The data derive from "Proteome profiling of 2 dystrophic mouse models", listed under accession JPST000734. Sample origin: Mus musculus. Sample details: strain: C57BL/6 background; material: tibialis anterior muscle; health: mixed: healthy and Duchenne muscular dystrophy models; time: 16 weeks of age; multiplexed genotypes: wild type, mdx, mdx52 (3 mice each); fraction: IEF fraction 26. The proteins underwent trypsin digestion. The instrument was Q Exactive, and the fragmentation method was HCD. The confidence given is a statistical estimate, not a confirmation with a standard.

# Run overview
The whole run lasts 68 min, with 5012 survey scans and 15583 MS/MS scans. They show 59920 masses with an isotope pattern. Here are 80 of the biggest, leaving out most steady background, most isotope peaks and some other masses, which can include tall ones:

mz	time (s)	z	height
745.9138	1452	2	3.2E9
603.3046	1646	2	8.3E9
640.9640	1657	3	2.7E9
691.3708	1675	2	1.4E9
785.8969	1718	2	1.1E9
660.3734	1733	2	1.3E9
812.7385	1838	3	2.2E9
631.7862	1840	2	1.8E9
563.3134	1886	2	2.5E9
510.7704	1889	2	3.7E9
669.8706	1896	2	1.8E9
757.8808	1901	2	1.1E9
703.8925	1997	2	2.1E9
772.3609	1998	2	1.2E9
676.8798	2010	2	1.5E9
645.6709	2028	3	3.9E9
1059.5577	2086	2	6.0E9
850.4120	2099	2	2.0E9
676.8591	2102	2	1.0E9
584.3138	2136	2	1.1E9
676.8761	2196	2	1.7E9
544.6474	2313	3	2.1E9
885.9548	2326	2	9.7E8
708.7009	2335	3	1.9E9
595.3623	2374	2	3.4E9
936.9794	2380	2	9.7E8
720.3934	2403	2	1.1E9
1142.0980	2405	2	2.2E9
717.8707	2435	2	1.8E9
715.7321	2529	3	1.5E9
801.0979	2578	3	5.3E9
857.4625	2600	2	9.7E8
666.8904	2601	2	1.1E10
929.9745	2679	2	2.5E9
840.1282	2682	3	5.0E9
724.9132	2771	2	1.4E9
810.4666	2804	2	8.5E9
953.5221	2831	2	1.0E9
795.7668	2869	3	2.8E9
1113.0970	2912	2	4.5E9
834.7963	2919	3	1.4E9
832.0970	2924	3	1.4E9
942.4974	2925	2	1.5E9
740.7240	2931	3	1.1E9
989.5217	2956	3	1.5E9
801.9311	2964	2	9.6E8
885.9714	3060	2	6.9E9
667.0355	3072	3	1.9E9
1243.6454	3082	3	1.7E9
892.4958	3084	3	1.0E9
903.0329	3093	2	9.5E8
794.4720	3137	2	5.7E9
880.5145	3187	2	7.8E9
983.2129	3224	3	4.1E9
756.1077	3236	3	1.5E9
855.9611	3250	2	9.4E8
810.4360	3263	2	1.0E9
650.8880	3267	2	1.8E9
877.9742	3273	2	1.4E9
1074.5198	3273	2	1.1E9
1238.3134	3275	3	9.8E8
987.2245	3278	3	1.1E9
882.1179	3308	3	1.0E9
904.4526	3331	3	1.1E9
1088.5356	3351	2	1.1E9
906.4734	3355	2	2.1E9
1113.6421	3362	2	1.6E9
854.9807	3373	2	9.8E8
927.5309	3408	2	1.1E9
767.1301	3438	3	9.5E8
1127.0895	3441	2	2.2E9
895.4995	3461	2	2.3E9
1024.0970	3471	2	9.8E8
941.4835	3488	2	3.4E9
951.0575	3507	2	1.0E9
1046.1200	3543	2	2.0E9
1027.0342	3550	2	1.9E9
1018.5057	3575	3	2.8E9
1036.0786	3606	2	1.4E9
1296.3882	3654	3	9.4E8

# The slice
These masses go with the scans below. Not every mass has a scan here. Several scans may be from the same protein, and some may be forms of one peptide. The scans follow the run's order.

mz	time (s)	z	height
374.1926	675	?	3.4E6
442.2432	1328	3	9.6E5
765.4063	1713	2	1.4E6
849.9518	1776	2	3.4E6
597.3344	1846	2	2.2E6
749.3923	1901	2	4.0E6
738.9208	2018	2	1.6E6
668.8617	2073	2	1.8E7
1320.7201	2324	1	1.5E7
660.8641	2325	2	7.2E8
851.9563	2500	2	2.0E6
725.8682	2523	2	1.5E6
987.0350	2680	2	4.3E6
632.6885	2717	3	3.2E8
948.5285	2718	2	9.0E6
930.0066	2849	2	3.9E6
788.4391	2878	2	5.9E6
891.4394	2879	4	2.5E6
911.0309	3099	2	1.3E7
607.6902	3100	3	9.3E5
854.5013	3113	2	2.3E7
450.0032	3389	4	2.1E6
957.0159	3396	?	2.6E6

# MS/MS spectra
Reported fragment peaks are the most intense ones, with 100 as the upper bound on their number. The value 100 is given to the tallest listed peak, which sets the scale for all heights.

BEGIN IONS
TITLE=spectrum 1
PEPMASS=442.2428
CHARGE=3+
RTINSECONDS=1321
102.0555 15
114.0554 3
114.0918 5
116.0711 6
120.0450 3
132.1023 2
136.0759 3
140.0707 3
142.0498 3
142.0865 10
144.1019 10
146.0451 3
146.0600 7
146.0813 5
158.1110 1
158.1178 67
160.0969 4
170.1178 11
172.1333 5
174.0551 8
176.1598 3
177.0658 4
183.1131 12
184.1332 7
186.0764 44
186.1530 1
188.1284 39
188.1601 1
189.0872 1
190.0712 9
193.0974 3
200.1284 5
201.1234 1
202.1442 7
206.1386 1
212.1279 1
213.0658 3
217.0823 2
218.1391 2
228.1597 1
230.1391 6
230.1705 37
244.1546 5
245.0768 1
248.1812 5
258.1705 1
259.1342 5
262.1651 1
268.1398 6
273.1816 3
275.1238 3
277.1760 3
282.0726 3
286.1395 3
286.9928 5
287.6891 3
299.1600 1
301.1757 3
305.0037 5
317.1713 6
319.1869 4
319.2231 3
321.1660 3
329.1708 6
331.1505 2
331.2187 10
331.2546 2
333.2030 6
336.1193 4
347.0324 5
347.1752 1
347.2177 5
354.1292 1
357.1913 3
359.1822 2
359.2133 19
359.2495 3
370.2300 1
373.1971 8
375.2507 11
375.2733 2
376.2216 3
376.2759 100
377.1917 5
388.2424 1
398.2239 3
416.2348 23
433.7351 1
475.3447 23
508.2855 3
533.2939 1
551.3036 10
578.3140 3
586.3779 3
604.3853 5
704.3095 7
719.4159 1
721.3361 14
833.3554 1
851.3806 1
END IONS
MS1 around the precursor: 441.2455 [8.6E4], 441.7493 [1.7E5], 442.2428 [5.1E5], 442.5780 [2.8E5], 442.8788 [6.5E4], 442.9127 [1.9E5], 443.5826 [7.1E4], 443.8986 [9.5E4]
Matches:
* (tmt)-EGW(kyn)DEVK(tmt)	0.90
Peak identities: 376.2759 -> y1, 475.3447 -> y2, 604.3853 -> y3, 719.4159 -> y4, 359.2133 -> b1, 416.2348 -> b2, 721.3361 -> b4, 359.2495 -> y1-NH3, 586.3779 -> y3-H2O, 398.2239 -> b2-H2O, 331.2187 -> a1, 388.2424 -> a2, 578.3140 -> a3, 102.0555 -> Imm-E, 230.1705 -> intact tag

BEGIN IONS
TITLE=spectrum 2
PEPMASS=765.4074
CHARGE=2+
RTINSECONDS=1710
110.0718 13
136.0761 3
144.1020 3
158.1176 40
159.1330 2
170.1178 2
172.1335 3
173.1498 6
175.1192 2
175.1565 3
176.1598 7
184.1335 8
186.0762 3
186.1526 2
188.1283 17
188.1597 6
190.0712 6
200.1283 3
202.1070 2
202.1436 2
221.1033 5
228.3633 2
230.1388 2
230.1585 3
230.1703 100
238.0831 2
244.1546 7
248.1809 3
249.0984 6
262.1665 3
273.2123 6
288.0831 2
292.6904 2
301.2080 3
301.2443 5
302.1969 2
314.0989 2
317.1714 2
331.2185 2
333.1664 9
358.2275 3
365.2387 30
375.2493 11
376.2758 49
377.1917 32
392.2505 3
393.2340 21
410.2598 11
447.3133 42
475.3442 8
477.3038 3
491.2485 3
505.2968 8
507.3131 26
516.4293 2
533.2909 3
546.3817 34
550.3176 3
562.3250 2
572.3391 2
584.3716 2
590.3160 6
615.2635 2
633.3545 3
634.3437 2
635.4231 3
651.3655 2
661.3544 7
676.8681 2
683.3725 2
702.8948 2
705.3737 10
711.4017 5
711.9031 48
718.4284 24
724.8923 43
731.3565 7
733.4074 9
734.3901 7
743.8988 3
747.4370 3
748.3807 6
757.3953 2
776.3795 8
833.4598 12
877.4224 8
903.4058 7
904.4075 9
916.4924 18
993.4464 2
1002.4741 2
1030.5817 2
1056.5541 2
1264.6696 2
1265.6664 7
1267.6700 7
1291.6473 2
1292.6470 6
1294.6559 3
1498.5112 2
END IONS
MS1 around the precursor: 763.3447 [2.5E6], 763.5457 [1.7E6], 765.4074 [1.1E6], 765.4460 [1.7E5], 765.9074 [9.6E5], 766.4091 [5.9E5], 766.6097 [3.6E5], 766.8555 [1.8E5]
Matches:
* (tmt)-YRM(ox)DGDVAK(tmt) via the M+1 peak	0.90
Peak identities: 376.2758 -> y1, 447.3133 -> y2, 546.3817 -> y3, 718.4284 -> y5, 833.4598 -> y6, 393.2340 -> b1, 916.4924 -> y7-CH4SO, 365.2387 -> a1, 288.0831 -> int(DGD), 136.0761 -> Imm-Y, 230.1703 -> intact tag

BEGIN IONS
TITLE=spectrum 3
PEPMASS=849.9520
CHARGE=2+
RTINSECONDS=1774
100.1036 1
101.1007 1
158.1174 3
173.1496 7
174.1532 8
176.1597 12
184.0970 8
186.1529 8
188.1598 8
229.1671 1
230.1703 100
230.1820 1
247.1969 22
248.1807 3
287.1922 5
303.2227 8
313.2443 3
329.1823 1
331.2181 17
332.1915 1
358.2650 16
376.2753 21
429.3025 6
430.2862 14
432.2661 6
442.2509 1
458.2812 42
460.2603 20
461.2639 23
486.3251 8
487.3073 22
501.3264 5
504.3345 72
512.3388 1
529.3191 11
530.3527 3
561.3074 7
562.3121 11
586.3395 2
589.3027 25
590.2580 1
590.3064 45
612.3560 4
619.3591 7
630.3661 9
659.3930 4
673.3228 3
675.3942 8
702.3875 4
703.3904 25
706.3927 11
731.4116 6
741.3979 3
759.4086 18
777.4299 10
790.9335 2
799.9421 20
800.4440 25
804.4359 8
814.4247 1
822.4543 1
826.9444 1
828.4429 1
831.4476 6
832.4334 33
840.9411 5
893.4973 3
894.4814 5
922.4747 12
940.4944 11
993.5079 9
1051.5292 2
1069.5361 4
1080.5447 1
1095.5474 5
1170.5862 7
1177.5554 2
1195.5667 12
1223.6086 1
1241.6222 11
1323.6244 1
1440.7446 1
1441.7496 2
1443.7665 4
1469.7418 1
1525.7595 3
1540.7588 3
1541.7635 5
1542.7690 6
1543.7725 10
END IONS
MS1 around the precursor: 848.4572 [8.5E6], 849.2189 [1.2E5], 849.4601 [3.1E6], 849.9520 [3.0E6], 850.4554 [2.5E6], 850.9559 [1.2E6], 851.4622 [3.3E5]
Matches:
* (tmt)-K(succ)ATEYASDQK(tmt)	0.90
Peak identities: 376.2753 -> y1, 504.3345 -> y2, 619.3591 -> y3, 706.3927 -> y4, 777.4299 -> y5, 940.4944 -> y6, 1069.5361 -> y7, 1170.5862 -> y8, 1241.6222 -> y9, 458.2812 -> b1, 529.3191 -> b2, 630.3661 -> b3, 759.4086 -> b4, 922.4747 -> b5, 993.5079 -> b6, 1080.5447 -> b7, 1195.5667 -> b8, 1323.6244 -> b9, 358.2650 -> y1-H2O, 486.3251 -> y2-H2O, 487.3073 -> y2-NH3, 1051.5292 -> y7-H2O, 1223.6086 -> y9-H2O, 612.3560 -> b3-H2O, 741.3979 -> b4-H2O, 1177.5554 -> b8-H2O, 430.2862 -> a1, 501.3264 -> a2, 731.4116 -> a4, 894.4814 -> a5, 840.9411 -> precursor-H2O(2+), 230.1703 -> intact tag

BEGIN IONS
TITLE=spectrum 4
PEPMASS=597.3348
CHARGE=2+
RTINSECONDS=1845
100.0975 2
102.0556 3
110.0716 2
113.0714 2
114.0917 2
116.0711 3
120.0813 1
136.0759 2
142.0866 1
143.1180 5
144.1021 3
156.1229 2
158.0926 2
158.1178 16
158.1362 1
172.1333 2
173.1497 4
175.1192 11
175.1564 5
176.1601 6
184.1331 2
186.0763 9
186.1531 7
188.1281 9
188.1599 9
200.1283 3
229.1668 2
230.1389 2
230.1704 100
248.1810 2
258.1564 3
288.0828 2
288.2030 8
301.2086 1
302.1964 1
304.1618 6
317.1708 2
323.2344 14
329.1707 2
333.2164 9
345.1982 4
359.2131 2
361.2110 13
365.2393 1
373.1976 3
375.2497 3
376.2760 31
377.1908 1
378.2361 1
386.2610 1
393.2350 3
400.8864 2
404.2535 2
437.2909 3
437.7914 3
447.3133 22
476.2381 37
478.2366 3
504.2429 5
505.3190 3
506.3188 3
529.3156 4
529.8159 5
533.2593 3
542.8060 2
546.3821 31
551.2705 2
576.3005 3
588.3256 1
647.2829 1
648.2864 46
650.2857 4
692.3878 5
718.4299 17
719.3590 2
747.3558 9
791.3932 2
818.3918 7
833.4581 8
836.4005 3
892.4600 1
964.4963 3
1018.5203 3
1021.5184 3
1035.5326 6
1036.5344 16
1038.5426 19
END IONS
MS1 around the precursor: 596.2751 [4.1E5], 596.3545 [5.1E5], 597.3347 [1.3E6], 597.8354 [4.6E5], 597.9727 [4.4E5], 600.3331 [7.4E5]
Matches:
* (tmt)-MDGDVAK(tmt)	0.98
Peak identities: 376.2760 -> y1, 447.3133 -> y2, 546.3821 -> y3, 718.4299 -> y5, 833.4581 -> y6, 361.2110 -> b1, 476.2381 -> b2, 533.2593 -> b3, 648.2864 -> b4, 747.3558 -> b5, 818.3918 -> b6, 333.2164 -> a1, 719.3590 -> a5, 588.3256 -> precursor-H2O(2+), 288.0828 -> int(DGD), 230.1704 -> intact tag

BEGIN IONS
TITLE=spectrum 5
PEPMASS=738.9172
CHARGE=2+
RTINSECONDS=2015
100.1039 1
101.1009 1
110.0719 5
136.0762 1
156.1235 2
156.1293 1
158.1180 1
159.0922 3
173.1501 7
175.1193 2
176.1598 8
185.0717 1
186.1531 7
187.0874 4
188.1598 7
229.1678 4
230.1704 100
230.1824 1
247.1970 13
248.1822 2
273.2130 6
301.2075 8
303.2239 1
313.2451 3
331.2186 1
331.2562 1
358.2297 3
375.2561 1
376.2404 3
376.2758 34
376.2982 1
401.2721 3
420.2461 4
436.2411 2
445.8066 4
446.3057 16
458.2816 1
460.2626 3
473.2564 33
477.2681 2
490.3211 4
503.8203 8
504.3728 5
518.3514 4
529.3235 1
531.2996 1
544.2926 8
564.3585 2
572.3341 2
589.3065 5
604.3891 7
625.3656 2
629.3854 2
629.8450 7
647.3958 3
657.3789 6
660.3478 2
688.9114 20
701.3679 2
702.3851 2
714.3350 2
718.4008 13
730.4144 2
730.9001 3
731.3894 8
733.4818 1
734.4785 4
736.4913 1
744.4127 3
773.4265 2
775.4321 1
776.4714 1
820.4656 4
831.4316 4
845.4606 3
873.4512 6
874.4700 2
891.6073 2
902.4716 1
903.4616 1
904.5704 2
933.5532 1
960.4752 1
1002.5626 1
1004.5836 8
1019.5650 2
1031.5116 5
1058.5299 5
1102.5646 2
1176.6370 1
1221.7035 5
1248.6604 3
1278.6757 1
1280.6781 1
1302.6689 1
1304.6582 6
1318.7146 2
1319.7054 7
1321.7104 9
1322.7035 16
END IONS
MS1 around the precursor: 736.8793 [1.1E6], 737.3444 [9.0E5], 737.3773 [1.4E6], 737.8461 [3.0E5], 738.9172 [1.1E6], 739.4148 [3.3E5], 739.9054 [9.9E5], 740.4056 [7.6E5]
Matches:
* (tmt)-AGDALSEK(succ)K(tmt)	0.90
Peak identities: 376.2758 -> y1, 604.3891 -> y2, 820.4656 -> y4, 933.5532 -> y5, 1004.5836 -> y6, 1176.6370 -> y8, 301.2075 -> b1, 358.2297 -> b2, 473.2564 -> b3, 544.2926 -> b4, 657.3789 -> b5, 744.4127 -> b6, 873.4512 -> b7, 273.2130 -> a1, 629.3854 -> a5, 845.4606 -> a7, 730.4144 -> precursor-NH3(2+), 230.1704 -> intact tag

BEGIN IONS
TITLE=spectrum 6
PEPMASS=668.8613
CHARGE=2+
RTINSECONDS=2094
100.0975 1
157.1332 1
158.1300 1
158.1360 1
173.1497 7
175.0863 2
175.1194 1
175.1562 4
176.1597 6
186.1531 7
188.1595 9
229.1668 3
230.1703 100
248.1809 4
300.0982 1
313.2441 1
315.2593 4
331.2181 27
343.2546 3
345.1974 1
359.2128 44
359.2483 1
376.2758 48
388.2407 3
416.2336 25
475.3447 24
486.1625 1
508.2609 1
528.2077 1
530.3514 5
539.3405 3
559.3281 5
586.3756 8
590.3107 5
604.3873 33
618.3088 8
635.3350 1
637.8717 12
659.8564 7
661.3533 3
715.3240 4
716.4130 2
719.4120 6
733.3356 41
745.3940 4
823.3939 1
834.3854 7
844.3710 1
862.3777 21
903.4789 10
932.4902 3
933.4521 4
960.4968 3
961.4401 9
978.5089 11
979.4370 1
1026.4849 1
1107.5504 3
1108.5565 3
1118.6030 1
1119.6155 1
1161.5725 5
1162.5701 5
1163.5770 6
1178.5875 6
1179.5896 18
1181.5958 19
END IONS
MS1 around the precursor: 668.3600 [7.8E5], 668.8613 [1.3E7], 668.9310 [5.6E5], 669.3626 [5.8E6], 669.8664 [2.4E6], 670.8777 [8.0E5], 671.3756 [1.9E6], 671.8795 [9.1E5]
Compared with scan 1, this peptide measures about 12.00 Da heavier. Shared peaks include that scan's b1, b2, y1, y2, y3 and y4. Shifted by that mass: scan 1's b4 to 733.3356.
Matches:
* (tmt)-EGW(ox)DEVK(tmt)	0.90
Peak identities: 376.2758 -> y1, 475.3447 -> y2, 604.3873 -> y3, 719.4120 -> y4, 978.5089 -> y6, 359.2128 -> b1, 416.2336 -> b2, 618.3088 -> b3, 733.3356 -> b4, 862.3777 -> b5, 961.4401 -> b6, 359.2483 -> y1-NH3, 586.3756 -> y3-H2O, 903.4789 -> y5-H2O, 960.4968 -> y6-H2O, 715.3240 -> b4-H2O, 844.3710 -> b5-H2O, 331.2181 -> a1, 388.2407 -> a2, 590.3107 -> a3, 834.3854 -> a5, 933.4521 -> a6, 659.8564 -> precursor-H2O(2+), 230.1703 -> intact tag

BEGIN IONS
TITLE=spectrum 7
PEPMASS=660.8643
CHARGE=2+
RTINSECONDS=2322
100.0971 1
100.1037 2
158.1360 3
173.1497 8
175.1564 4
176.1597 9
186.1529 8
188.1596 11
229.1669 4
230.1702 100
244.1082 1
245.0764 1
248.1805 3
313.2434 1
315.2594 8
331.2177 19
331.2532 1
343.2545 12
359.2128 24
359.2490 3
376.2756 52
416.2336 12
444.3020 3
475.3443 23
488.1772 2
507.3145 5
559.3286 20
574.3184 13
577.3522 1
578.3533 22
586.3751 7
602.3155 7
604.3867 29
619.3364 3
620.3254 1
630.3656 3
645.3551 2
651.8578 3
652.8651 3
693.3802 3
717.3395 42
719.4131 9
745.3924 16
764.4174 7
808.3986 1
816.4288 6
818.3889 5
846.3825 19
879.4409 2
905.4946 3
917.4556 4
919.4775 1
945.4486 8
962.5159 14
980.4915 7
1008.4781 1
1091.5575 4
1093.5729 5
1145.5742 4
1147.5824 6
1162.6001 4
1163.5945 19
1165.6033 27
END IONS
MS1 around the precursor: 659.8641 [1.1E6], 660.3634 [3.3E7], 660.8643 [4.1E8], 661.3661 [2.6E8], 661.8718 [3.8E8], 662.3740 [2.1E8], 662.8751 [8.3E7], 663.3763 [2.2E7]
Compared with scan 1, the neutral mass is about 3.99 Da lighter. The peaks in common include that scan's b1, b2, y1, y2, y3 and y4. Shifted by that mass: that scan's b4 to 717.3395.
Matches:
* (tmt)-EGWDEVK(tmt)	0.99
Peak identities: 376.2756 -> y1, 475.3443 -> y2, 604.3867 -> y3, 719.4131 -> y4, 905.4946 -> y5, 962.5159 -> y6, 359.2128 -> b1, 416.2336 -> b2, 602.3155 -> b3, 717.3395 -> b4, 846.3825 -> b5, 945.4486 -> b6, 359.2490 -> y1-NH3, 586.3751 -> y3-H2O, 331.2177 -> a1, 574.3184 -> a3, 818.3889 -> a5, 917.4556 -> a6, 651.8578 -> precursor-H2O(2+), 244.1082 -> int(GW), 245.0764 -> int(DE), 488.1772 -> int(GWDE), 230.1702 -> intact tag

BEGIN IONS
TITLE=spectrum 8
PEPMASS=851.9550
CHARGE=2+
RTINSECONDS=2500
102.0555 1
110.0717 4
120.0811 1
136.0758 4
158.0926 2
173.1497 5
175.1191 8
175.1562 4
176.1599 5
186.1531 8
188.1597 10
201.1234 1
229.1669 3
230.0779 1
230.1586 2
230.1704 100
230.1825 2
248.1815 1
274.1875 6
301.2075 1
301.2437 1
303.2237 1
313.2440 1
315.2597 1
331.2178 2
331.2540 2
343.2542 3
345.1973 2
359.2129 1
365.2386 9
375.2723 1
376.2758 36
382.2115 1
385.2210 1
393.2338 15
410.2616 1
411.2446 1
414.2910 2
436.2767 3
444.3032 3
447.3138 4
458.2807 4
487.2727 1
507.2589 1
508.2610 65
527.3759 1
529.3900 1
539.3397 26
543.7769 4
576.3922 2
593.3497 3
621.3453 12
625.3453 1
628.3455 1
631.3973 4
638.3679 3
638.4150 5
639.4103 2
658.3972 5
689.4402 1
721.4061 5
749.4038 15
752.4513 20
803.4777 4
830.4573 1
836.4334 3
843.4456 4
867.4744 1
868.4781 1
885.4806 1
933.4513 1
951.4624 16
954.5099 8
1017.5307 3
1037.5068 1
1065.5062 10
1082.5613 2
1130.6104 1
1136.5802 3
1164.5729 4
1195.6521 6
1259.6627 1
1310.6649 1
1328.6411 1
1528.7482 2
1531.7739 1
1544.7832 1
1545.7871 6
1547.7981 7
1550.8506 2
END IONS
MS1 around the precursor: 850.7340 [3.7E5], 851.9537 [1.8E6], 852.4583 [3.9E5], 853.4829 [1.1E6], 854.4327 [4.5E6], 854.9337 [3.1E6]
Matches:
* (tmt)-YDLQSDNVYK(tmt)	0.99
Peak identities: 376.2758 -> y1, 539.3397 -> y2, 752.4513 -> y4, 867.4744 -> y5, 954.5099 -> y6, 1082.5613 -> y7, 1195.6521 -> y8, 393.2338 -> b1, 508.2610 -> b2, 621.3453 -> b3, 749.4038 -> b4, 836.4334 -> b5, 951.4624 -> b6, 1065.5062 -> b7, 1164.5729 -> b8, 933.4513 -> b6-H2O, 365.2386 -> a1, 593.3497 -> a3, 721.4061 -> a4, 1037.5068 -> a7, 1136.5802 -> a8, 843.4456 -> precursor-NH3(2+), 230.0779 -> int(DN), 136.0758 -> Imm-Y, 230.1704 -> intact tag, 868.4781 -> y5 13C

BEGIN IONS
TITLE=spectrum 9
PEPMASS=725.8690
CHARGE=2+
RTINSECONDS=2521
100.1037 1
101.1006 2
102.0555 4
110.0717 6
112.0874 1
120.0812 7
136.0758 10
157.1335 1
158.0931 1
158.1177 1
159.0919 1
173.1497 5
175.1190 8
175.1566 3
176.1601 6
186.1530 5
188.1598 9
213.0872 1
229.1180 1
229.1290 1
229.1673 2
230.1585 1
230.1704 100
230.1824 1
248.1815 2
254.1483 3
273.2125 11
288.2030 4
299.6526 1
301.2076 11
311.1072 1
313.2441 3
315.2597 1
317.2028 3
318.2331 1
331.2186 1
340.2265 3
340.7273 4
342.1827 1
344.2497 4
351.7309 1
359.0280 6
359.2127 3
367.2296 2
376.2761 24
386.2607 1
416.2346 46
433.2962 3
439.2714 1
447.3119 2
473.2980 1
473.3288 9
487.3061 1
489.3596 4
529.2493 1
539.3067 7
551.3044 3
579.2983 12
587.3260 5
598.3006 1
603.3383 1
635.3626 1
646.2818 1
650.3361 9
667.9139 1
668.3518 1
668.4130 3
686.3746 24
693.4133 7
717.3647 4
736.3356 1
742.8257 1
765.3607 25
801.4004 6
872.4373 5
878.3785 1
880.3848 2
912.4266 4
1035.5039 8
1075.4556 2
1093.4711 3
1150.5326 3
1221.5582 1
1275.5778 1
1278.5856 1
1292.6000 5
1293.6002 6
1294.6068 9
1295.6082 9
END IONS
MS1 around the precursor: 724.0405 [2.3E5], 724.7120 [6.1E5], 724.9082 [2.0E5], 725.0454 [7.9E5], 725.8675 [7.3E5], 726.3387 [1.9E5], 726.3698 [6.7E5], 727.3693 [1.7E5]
Matches:
* (tmt)-ADYADFM(diox)K(tmt)	0.90
Peak identities: 376.2761 -> y1, 539.3067 -> y2, 686.3746 -> y3, 801.4004 -> y4, 872.4373 -> y5, 1035.5039 -> y6, 1150.5326 -> y7, 301.2076 -> b1, 416.2346 -> b2, 579.2983 -> b3, 650.3361 -> b4, 765.3607 -> b5, 912.4266 -> b6, 1075.4556 -> b7, 273.2125 -> a1, 551.3044 -> a3, 311.1072 -> int(FM(diox)), 120.0812 -> Imm-F, 136.0758 -> Imm-Y, 230.1704 -> intact tag

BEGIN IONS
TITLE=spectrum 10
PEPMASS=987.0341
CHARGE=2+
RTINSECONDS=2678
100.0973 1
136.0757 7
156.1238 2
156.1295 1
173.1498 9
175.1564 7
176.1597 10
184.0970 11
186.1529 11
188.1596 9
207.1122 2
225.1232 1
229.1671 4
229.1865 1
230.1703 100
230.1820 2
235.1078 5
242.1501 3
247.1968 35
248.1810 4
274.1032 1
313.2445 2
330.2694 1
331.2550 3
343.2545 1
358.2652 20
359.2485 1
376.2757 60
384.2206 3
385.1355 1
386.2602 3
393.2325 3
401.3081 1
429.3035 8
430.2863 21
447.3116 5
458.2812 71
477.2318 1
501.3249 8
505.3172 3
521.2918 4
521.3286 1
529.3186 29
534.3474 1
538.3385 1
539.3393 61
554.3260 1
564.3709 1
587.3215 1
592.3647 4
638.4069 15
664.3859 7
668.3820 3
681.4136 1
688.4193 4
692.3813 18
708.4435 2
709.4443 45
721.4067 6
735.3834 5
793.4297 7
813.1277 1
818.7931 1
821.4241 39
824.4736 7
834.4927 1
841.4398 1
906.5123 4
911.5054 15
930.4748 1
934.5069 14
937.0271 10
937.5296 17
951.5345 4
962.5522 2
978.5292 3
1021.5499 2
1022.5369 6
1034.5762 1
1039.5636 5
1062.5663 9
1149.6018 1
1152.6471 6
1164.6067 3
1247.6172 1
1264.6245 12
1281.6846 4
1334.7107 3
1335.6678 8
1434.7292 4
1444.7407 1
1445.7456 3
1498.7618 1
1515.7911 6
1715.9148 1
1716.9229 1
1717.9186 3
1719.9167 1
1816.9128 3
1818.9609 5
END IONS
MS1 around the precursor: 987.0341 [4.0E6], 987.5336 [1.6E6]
Matches:
* (tmt)-K(succ)AYELQSDAVYK(tmt)	0.90
Peak identities: 376.2757 -> y1, 539.3393 -> y2, 638.4069 -> y3, 709.4443 -> y4, 824.4736 -> y5, 911.5054 -> y6, 1039.5636 -> y7, 1152.6471 -> y8, 1281.6846 -> y9, 1444.7407 -> y10, 1515.7911 -> y11, 458.2812 -> b1, 529.3186 -> b2, 692.3813 -> b3, 821.4241 -> b4, 934.5069 -> b5, 1062.5663 -> b6, 1149.6018 -> b7, 1264.6245 -> b8, 1335.6678 -> b9, 1434.7292 -> b10, 358.2652 -> y1-H2O, 359.2485 -> y1-NH3, 521.3286 -> y2-H2O, 1021.5499 -> y7-H2O, 1022.5369 -> y7-NH3, 1498.7618 -> y11-NH3, 430.2863 -> a1, 501.3249 -> a2, 664.3859 -> a3, 793.4297 -> a4, 906.5123 -> a5, 1034.5762 -> a6, 978.5292 -> precursor-NH3(2+), 207.1122 -> int(AY-CO), 235.1078 -> int(AY), 242.1501 -> int(LQ), 274.1032 -> int(SDA), 477.2318 -> int(AYEL), 136.0757 -> Imm-Y, 230.1703 -> intact tag

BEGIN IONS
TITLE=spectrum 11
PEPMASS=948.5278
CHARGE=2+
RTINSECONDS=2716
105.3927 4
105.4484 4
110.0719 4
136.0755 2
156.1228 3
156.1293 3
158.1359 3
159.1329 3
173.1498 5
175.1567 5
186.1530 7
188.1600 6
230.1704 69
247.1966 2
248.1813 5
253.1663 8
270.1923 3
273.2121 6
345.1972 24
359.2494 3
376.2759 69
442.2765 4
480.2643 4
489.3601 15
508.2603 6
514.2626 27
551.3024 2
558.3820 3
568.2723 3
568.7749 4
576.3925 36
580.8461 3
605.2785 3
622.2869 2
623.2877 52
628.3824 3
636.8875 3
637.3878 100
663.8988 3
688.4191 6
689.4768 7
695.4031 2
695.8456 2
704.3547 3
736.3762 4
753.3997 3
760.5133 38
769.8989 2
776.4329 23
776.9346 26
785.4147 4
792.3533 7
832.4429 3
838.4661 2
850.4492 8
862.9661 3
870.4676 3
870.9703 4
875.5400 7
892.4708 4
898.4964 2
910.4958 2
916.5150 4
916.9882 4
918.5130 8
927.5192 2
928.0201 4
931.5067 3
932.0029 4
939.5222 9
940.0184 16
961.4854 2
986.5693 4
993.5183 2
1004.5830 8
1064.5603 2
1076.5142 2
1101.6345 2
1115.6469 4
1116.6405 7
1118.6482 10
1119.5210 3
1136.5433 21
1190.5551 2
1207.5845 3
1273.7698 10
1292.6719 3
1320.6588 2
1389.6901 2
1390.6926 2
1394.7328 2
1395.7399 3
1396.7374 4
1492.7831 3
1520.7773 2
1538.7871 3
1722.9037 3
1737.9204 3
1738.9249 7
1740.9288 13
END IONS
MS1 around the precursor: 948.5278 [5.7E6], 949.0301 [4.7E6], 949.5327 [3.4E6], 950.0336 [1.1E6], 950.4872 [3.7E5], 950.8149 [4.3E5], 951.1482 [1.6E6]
Matches:
* (tmt)-DYDLREDAISIK(tmt)	0.99
Peak identities: 376.2759 -> y1, 489.3601 -> y2, 576.3925 -> y3, 689.4768 -> y4, 760.5133 -> y5, 875.5400 -> y6, 1004.5830 -> y7, 580.8461 -> y8(2+), 1273.7698 -> y9, 637.3878 -> y9(2+), 776.4329 -> y11(2+), 345.1972 -> b1, 508.2603 -> b2, 623.2877 -> b3, 736.3762 -> b4, 892.4708 -> b5, 1136.5433 -> b7, 568.7749 -> b7(2+), 1207.5845 -> b8, 1320.6588 -> b9, 704.3547 -> b10(2+), 1520.7773 -> b11, 359.2494 -> y1-NH3, 558.3820 -> y3-H2O, 986.5693 -> y7-H2O, 628.3824 -> y9-H2O(2+), 605.2785 -> b3-H2O, 1119.5210 -> b7-NH3, 1190.5551 -> b8-NH3, 1389.6901 -> b10-H2O, 480.2643 -> a2, 1292.6719 -> a9, 1492.7831 -> a11, 939.5222 -> precursor-H2O(2+), 940.0184 -> precursor-NH3(2+), 270.1923 -> int(LR), 514.2626 -> int(DLRE), 136.0755 -> Imm-Y, 230.1704 -> intact tag, 776.9346 -> y11(2+) 13C, 1390.6926 -> b10-H2O 13C

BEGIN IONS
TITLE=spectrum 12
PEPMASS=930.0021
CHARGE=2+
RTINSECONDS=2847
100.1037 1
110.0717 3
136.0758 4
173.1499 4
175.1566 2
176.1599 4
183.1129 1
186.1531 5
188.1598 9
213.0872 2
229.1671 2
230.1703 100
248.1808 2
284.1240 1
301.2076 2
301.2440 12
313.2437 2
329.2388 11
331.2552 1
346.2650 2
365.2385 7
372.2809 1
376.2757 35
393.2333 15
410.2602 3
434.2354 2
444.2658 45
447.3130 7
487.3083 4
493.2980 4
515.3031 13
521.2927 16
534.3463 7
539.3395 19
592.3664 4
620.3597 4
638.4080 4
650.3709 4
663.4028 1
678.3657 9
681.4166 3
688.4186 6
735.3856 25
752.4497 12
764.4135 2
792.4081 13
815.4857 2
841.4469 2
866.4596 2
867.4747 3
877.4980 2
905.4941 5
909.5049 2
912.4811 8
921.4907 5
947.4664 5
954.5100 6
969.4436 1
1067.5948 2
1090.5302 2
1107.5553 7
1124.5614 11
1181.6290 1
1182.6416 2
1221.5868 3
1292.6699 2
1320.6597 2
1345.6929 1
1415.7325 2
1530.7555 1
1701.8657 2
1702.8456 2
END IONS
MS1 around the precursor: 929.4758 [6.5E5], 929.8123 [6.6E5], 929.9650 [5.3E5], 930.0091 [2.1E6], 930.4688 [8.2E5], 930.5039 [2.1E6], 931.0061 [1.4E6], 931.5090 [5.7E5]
Matches:
* (tmt)-VN(deam)AYNLSDNVYK(tmt)	0.99
Peak identities: 376.2757 -> y1, 539.3395 -> y2, 638.4080 -> y3, 752.4497 -> y4, 867.4747 -> y5, 954.5100 -> y6, 1067.5948 -> y7, 1181.6290 -> y8, 1415.7325 -> y10, 1530.7555 -> y11, 329.2388 -> b1, 444.2658 -> b2, 515.3031 -> b3, 678.3657 -> b4, 792.4081 -> b5, 905.4941 -> b6, 1107.5553 -> b8, 1221.5868 -> b9, 1320.6597 -> b10, 1090.5302 -> b8-NH3, 301.2440 -> a1, 487.3083 -> a3, 650.3709 -> a4, 764.4135 -> a5, 877.4980 -> a6, 1292.6699 -> a10, 921.4907 -> precursor-NH3(2+), 136.0758 -> Imm-Y, 230.1703 -> intact tag, 1182.6416 -> y8 13C

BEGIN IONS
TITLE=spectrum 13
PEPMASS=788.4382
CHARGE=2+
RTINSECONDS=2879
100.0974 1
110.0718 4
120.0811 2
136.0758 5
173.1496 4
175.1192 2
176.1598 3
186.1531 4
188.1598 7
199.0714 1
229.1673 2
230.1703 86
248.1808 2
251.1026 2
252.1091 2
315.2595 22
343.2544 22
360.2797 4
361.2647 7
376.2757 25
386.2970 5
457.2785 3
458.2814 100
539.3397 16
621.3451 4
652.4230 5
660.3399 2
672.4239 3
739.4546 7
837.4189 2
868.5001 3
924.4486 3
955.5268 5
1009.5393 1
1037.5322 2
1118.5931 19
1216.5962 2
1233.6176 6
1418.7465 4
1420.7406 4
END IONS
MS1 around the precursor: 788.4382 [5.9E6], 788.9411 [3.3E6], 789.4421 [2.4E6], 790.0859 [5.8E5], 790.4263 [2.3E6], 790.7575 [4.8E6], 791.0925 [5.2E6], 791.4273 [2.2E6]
Matches:
* (tmt)-IN(deam)YSESLYK(tmt)	0.99
Peak identities: 376.2757 -> y1, 539.3397 -> y2, 652.4230 -> y3, 739.4546 -> y4, 868.5001 -> y5, 955.5268 -> y6, 1118.5931 -> y7, 1233.6176 -> y8, 343.2544 -> b1, 458.2814 -> b2, 621.3451 -> b3, 837.4189 -> b5, 924.4486 -> b6, 1037.5322 -> b7, 1216.5962 -> y8-NH3, 315.2595 -> a1, 1009.5393 -> a7, 251.1026 -> int(YS), 136.0758 -> Imm-Y, 230.1703 -> intact tag

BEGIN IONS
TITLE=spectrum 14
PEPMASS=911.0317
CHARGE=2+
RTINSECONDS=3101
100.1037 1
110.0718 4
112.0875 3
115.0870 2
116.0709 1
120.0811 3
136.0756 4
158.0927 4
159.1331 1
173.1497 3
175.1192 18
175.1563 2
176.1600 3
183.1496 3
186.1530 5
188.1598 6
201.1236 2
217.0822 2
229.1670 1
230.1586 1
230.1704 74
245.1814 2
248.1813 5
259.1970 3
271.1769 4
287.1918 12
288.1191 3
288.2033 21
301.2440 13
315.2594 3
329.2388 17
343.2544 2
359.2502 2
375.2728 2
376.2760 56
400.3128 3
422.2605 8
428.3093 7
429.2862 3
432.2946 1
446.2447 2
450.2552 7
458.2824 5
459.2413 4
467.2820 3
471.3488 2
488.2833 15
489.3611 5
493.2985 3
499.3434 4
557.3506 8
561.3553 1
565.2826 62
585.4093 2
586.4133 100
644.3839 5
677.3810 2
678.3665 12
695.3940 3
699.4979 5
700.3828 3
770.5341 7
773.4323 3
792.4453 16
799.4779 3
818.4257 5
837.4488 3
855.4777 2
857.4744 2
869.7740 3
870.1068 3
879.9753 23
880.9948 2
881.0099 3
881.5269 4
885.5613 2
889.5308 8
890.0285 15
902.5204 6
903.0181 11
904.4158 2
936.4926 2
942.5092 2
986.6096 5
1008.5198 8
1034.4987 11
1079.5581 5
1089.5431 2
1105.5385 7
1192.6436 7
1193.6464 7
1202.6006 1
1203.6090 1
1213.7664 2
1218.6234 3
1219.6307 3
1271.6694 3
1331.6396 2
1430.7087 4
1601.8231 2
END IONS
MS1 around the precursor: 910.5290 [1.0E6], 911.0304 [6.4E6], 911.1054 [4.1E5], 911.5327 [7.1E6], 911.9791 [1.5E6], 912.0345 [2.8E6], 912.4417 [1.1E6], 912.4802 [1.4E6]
Matches:
* (tmt)-GYDLRTDAIPIK(tmt) via the M+1 peak	0.90
Peak identities: 376.2760 -> y1, 489.3611 -> y2, 586.4133 -> y3, 699.4979 -> y4, 770.5341 -> y5, 885.5613 -> y6, 986.6096 -> y7, 287.1918 -> b1, 450.2552 -> b2, 565.2826 -> b3, 678.3665 -> b4, 359.2502 -> y1-NH3, 471.3488 -> y2-H2O, 259.1970 -> a1, 422.2605 -> a2, 288.1191 -> int(TDA), 112.0875 -> Imm-R-NH3, 136.0756 -> Imm-Y, 230.1704 -> intact tag

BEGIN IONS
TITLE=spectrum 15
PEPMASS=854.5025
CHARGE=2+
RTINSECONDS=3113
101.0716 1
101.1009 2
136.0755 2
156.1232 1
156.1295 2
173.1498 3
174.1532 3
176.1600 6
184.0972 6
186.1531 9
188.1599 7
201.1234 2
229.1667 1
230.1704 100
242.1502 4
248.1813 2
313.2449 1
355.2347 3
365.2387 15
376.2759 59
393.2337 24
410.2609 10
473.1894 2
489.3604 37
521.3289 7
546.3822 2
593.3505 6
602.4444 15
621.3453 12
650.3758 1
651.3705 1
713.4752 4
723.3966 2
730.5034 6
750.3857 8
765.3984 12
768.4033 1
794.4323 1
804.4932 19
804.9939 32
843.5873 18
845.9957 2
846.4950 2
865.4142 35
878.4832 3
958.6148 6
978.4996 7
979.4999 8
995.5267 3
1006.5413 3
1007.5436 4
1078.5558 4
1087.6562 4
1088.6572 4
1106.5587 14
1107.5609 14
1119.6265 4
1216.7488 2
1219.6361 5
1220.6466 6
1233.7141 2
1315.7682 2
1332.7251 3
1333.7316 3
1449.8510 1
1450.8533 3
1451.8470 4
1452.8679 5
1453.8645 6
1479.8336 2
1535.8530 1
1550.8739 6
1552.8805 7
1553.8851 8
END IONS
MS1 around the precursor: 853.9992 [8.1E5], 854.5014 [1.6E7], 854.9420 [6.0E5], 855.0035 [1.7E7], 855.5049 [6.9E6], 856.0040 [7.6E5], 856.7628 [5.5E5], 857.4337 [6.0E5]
Matches:
* (tmt)-YK(succ)EDLQILK(tmt)	0.90
Peak identities: 376.2759 -> y1, 489.3604 -> y2, 602.4444 -> y3, 730.5034 -> y4, 843.5873 -> y5, 958.6148 -> y6, 1087.6562 -> y7, 1315.7682 -> y8, 393.2337 -> b1, 621.3453 -> b2, 750.3857 -> b3, 865.4142 -> b4, 978.4996 -> b5, 1106.5587 -> b6, 1219.6361 -> b7, 1332.7251 -> b8, 713.4752 -> y4-NH3, 365.2387 -> a1, 593.3505 -> a2, 1078.5558 -> a6, 845.9957 -> precursor-NH3(2+), 242.1502 -> int(LQ), 355.2347 -> int(LQI), 473.1894 -> int(K(succ)ED), 101.0716 -> Imm-Q, 136.0755 -> Imm-Y, 230.1704 -> intact tag, 846.4950 -> precursor-NH3(2+) 13C, 979.4999 -> b5 13C, 1088.6572 -> y7 13C, 1107.5609 -> b6 13C, 1220.6466 -> b7 13C, 1333.7316 -> b8 13C

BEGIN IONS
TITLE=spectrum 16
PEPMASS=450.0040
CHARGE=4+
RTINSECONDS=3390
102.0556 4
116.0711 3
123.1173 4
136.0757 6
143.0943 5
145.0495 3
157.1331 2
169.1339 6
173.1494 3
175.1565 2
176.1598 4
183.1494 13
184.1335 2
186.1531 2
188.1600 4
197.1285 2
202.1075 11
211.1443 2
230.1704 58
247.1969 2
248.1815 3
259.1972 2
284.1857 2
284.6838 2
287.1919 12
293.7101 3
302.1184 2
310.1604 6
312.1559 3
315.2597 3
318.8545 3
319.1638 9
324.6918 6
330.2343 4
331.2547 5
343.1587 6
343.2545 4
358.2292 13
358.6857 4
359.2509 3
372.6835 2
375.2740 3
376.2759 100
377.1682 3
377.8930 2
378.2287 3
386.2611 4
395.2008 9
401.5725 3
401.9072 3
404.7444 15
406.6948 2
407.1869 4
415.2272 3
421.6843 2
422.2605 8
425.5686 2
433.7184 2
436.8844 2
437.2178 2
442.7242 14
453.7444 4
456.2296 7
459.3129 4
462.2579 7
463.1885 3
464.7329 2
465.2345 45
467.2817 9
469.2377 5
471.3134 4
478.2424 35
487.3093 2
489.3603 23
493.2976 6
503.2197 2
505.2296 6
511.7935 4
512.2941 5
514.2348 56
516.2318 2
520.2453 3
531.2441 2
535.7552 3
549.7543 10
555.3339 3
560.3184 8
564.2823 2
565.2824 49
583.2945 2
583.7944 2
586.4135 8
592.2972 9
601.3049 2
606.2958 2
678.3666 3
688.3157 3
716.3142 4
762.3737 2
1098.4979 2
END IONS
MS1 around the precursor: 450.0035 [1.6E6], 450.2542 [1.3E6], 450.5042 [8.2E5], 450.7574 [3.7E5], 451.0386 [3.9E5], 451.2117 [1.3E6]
Matches:
* (tmt)-GYDLPVDAIPIK(tmt) with a calcium ion in place of two protons (+37.947 Da) (unlocalised)	0.90
Peak identities: 376.2759 -> y1, 489.3603 -> y2, 586.4135 -> y3, 293.7101 -> y3(2+), 462.2579 -> y6(2+), 511.7935 -> y7(2+), 560.3184 -> y8(2+), 287.1919 -> b1, 565.2824 -> b3, 678.3666 -> b4, 1098.4979 -> b8, 359.2509 -> y1-NH3, 453.7444 -> y6-NH3(2+), 259.1972 -> a1, 422.2605 -> a2, 463.1885 -> int(LPVD(ca)), 136.0757 -> Imm-Y, 230.1704 -> intact tag, 512.2941 -> y7(2+) 13C

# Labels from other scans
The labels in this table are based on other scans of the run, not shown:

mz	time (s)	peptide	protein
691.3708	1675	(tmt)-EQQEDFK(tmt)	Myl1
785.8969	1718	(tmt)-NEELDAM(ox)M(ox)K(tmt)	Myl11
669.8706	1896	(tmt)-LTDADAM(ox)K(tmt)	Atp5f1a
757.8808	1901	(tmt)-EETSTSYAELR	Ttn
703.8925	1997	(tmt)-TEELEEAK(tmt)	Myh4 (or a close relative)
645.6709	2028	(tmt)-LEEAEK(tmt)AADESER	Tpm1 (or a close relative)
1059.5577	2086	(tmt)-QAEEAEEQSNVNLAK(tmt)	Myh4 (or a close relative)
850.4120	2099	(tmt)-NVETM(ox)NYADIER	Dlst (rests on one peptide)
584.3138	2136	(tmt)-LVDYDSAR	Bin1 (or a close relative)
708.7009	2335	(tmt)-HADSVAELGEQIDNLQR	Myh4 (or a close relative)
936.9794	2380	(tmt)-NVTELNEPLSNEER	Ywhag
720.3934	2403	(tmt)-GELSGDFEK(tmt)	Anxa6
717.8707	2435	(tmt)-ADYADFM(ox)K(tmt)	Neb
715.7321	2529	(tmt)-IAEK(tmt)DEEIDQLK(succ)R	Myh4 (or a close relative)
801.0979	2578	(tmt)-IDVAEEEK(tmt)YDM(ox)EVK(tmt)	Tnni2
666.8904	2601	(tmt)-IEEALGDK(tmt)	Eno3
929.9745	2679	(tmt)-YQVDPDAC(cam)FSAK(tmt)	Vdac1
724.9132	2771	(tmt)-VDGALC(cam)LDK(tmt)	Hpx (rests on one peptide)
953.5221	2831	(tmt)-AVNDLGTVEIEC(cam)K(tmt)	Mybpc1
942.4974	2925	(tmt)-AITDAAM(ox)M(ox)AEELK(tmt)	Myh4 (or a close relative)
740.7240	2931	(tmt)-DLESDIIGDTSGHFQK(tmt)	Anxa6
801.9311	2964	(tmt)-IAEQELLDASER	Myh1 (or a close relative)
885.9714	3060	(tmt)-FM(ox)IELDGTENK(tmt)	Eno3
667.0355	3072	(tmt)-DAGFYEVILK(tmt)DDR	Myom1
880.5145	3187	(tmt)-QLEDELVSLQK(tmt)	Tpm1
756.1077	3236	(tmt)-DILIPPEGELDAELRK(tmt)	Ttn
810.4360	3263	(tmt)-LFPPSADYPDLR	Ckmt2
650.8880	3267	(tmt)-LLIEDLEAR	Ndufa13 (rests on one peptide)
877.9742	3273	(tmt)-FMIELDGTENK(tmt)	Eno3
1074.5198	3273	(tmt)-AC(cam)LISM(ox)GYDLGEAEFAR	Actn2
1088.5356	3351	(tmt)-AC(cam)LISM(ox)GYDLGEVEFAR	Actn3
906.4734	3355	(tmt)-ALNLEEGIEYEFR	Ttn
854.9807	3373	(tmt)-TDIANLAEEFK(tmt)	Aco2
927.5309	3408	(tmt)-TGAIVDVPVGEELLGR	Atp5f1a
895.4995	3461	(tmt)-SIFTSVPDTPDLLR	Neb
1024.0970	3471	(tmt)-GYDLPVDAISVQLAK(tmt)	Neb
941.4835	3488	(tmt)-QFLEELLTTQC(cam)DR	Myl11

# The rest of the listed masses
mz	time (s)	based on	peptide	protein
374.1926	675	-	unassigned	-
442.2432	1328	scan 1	(tmt)-EGW(kyn)DEVK(tmt)	Neb
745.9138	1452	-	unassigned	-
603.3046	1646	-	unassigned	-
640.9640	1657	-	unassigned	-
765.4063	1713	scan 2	(tmt)-YRM(ox)DGDVAK(tmt) via the M+1 peak	Neb
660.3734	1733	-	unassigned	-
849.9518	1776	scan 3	(tmt)-K(succ)ATEYASDQK(tmt)	Neb
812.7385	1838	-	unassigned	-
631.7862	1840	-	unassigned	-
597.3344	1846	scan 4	(tmt)-MDGDVAK(tmt)	Neb
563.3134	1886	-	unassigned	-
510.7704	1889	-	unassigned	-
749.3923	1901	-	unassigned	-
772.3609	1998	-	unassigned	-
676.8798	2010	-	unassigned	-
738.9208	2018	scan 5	(tmt)-AGDALSEK(succ)K(tmt)	Neb
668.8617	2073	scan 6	(tmt)-EGW(ox)DEVK(tmt)	Neb
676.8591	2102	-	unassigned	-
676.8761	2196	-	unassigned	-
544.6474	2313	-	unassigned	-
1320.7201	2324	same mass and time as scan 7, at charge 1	(tmt)-EGWDEVK(tmt)	Neb
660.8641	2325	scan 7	(tmt)-EGWDEVK(tmt)	Neb
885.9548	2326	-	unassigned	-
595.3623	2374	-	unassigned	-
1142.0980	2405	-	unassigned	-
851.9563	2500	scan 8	(tmt)-YDLQSDNVYK(tmt)	Neb
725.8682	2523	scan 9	(tmt)-ADYADFM(diox)K(tmt)	Neb
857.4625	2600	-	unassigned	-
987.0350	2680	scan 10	(tmt)-K(succ)AYELQSDAVYK(tmt)	Neb
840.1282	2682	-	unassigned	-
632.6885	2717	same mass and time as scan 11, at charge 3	(tmt)-DYDLREDAISIK(tmt)	Neb
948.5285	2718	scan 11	(tmt)-DYDLREDAISIK(tmt)	Neb
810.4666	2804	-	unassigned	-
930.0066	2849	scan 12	(tmt)-VN(deam)AYNLSDNVYK(tmt)	Neb
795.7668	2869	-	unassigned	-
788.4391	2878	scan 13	(tmt)-IN(deam)YSESLYK(tmt)	Neb
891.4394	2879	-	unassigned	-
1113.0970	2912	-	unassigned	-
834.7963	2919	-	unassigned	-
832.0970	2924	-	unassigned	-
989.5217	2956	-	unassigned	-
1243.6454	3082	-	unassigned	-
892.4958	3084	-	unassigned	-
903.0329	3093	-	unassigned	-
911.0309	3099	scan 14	(tmt)-GYDLRTDAIPIK(tmt) via the M+1 peak	Neb
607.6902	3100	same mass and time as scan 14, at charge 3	(tmt)-GYDLRTDAIPIK(tmt) via the M+1 peak	Neb
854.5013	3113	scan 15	(tmt)-YK(succ)EDLQILK(tmt)	Neb
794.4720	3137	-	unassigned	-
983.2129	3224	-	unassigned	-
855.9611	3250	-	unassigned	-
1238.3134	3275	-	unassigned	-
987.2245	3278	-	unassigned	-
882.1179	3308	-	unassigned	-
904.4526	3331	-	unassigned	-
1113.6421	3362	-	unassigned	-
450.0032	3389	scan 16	(tmt)-GYDLPVDAIPIK(tmt), carrying a calcium ion in place of two protons (+37.947 Da) at an undetermined site	Neb
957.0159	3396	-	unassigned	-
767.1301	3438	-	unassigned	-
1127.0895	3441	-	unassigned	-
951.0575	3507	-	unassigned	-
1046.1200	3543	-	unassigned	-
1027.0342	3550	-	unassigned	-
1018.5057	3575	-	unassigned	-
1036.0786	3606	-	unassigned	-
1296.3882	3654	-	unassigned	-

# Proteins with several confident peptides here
- Scans 1, 2, 3, 4, 5, 6, 7, 8, 9, 10, 11, 12, 13, 14, 15 and 16: 14 peptides of Nebulin (Neb, A0A571BF58). These scans cover residues 132-140, 546-557, 1214-1222, 1921-1928, 2034-2045, 2189-2198, 2521-2532, 2642-2651, 3232-3240, 3979-3990, 4699-4705, 4826-4837 and 5815-5823 of its 7523 residues.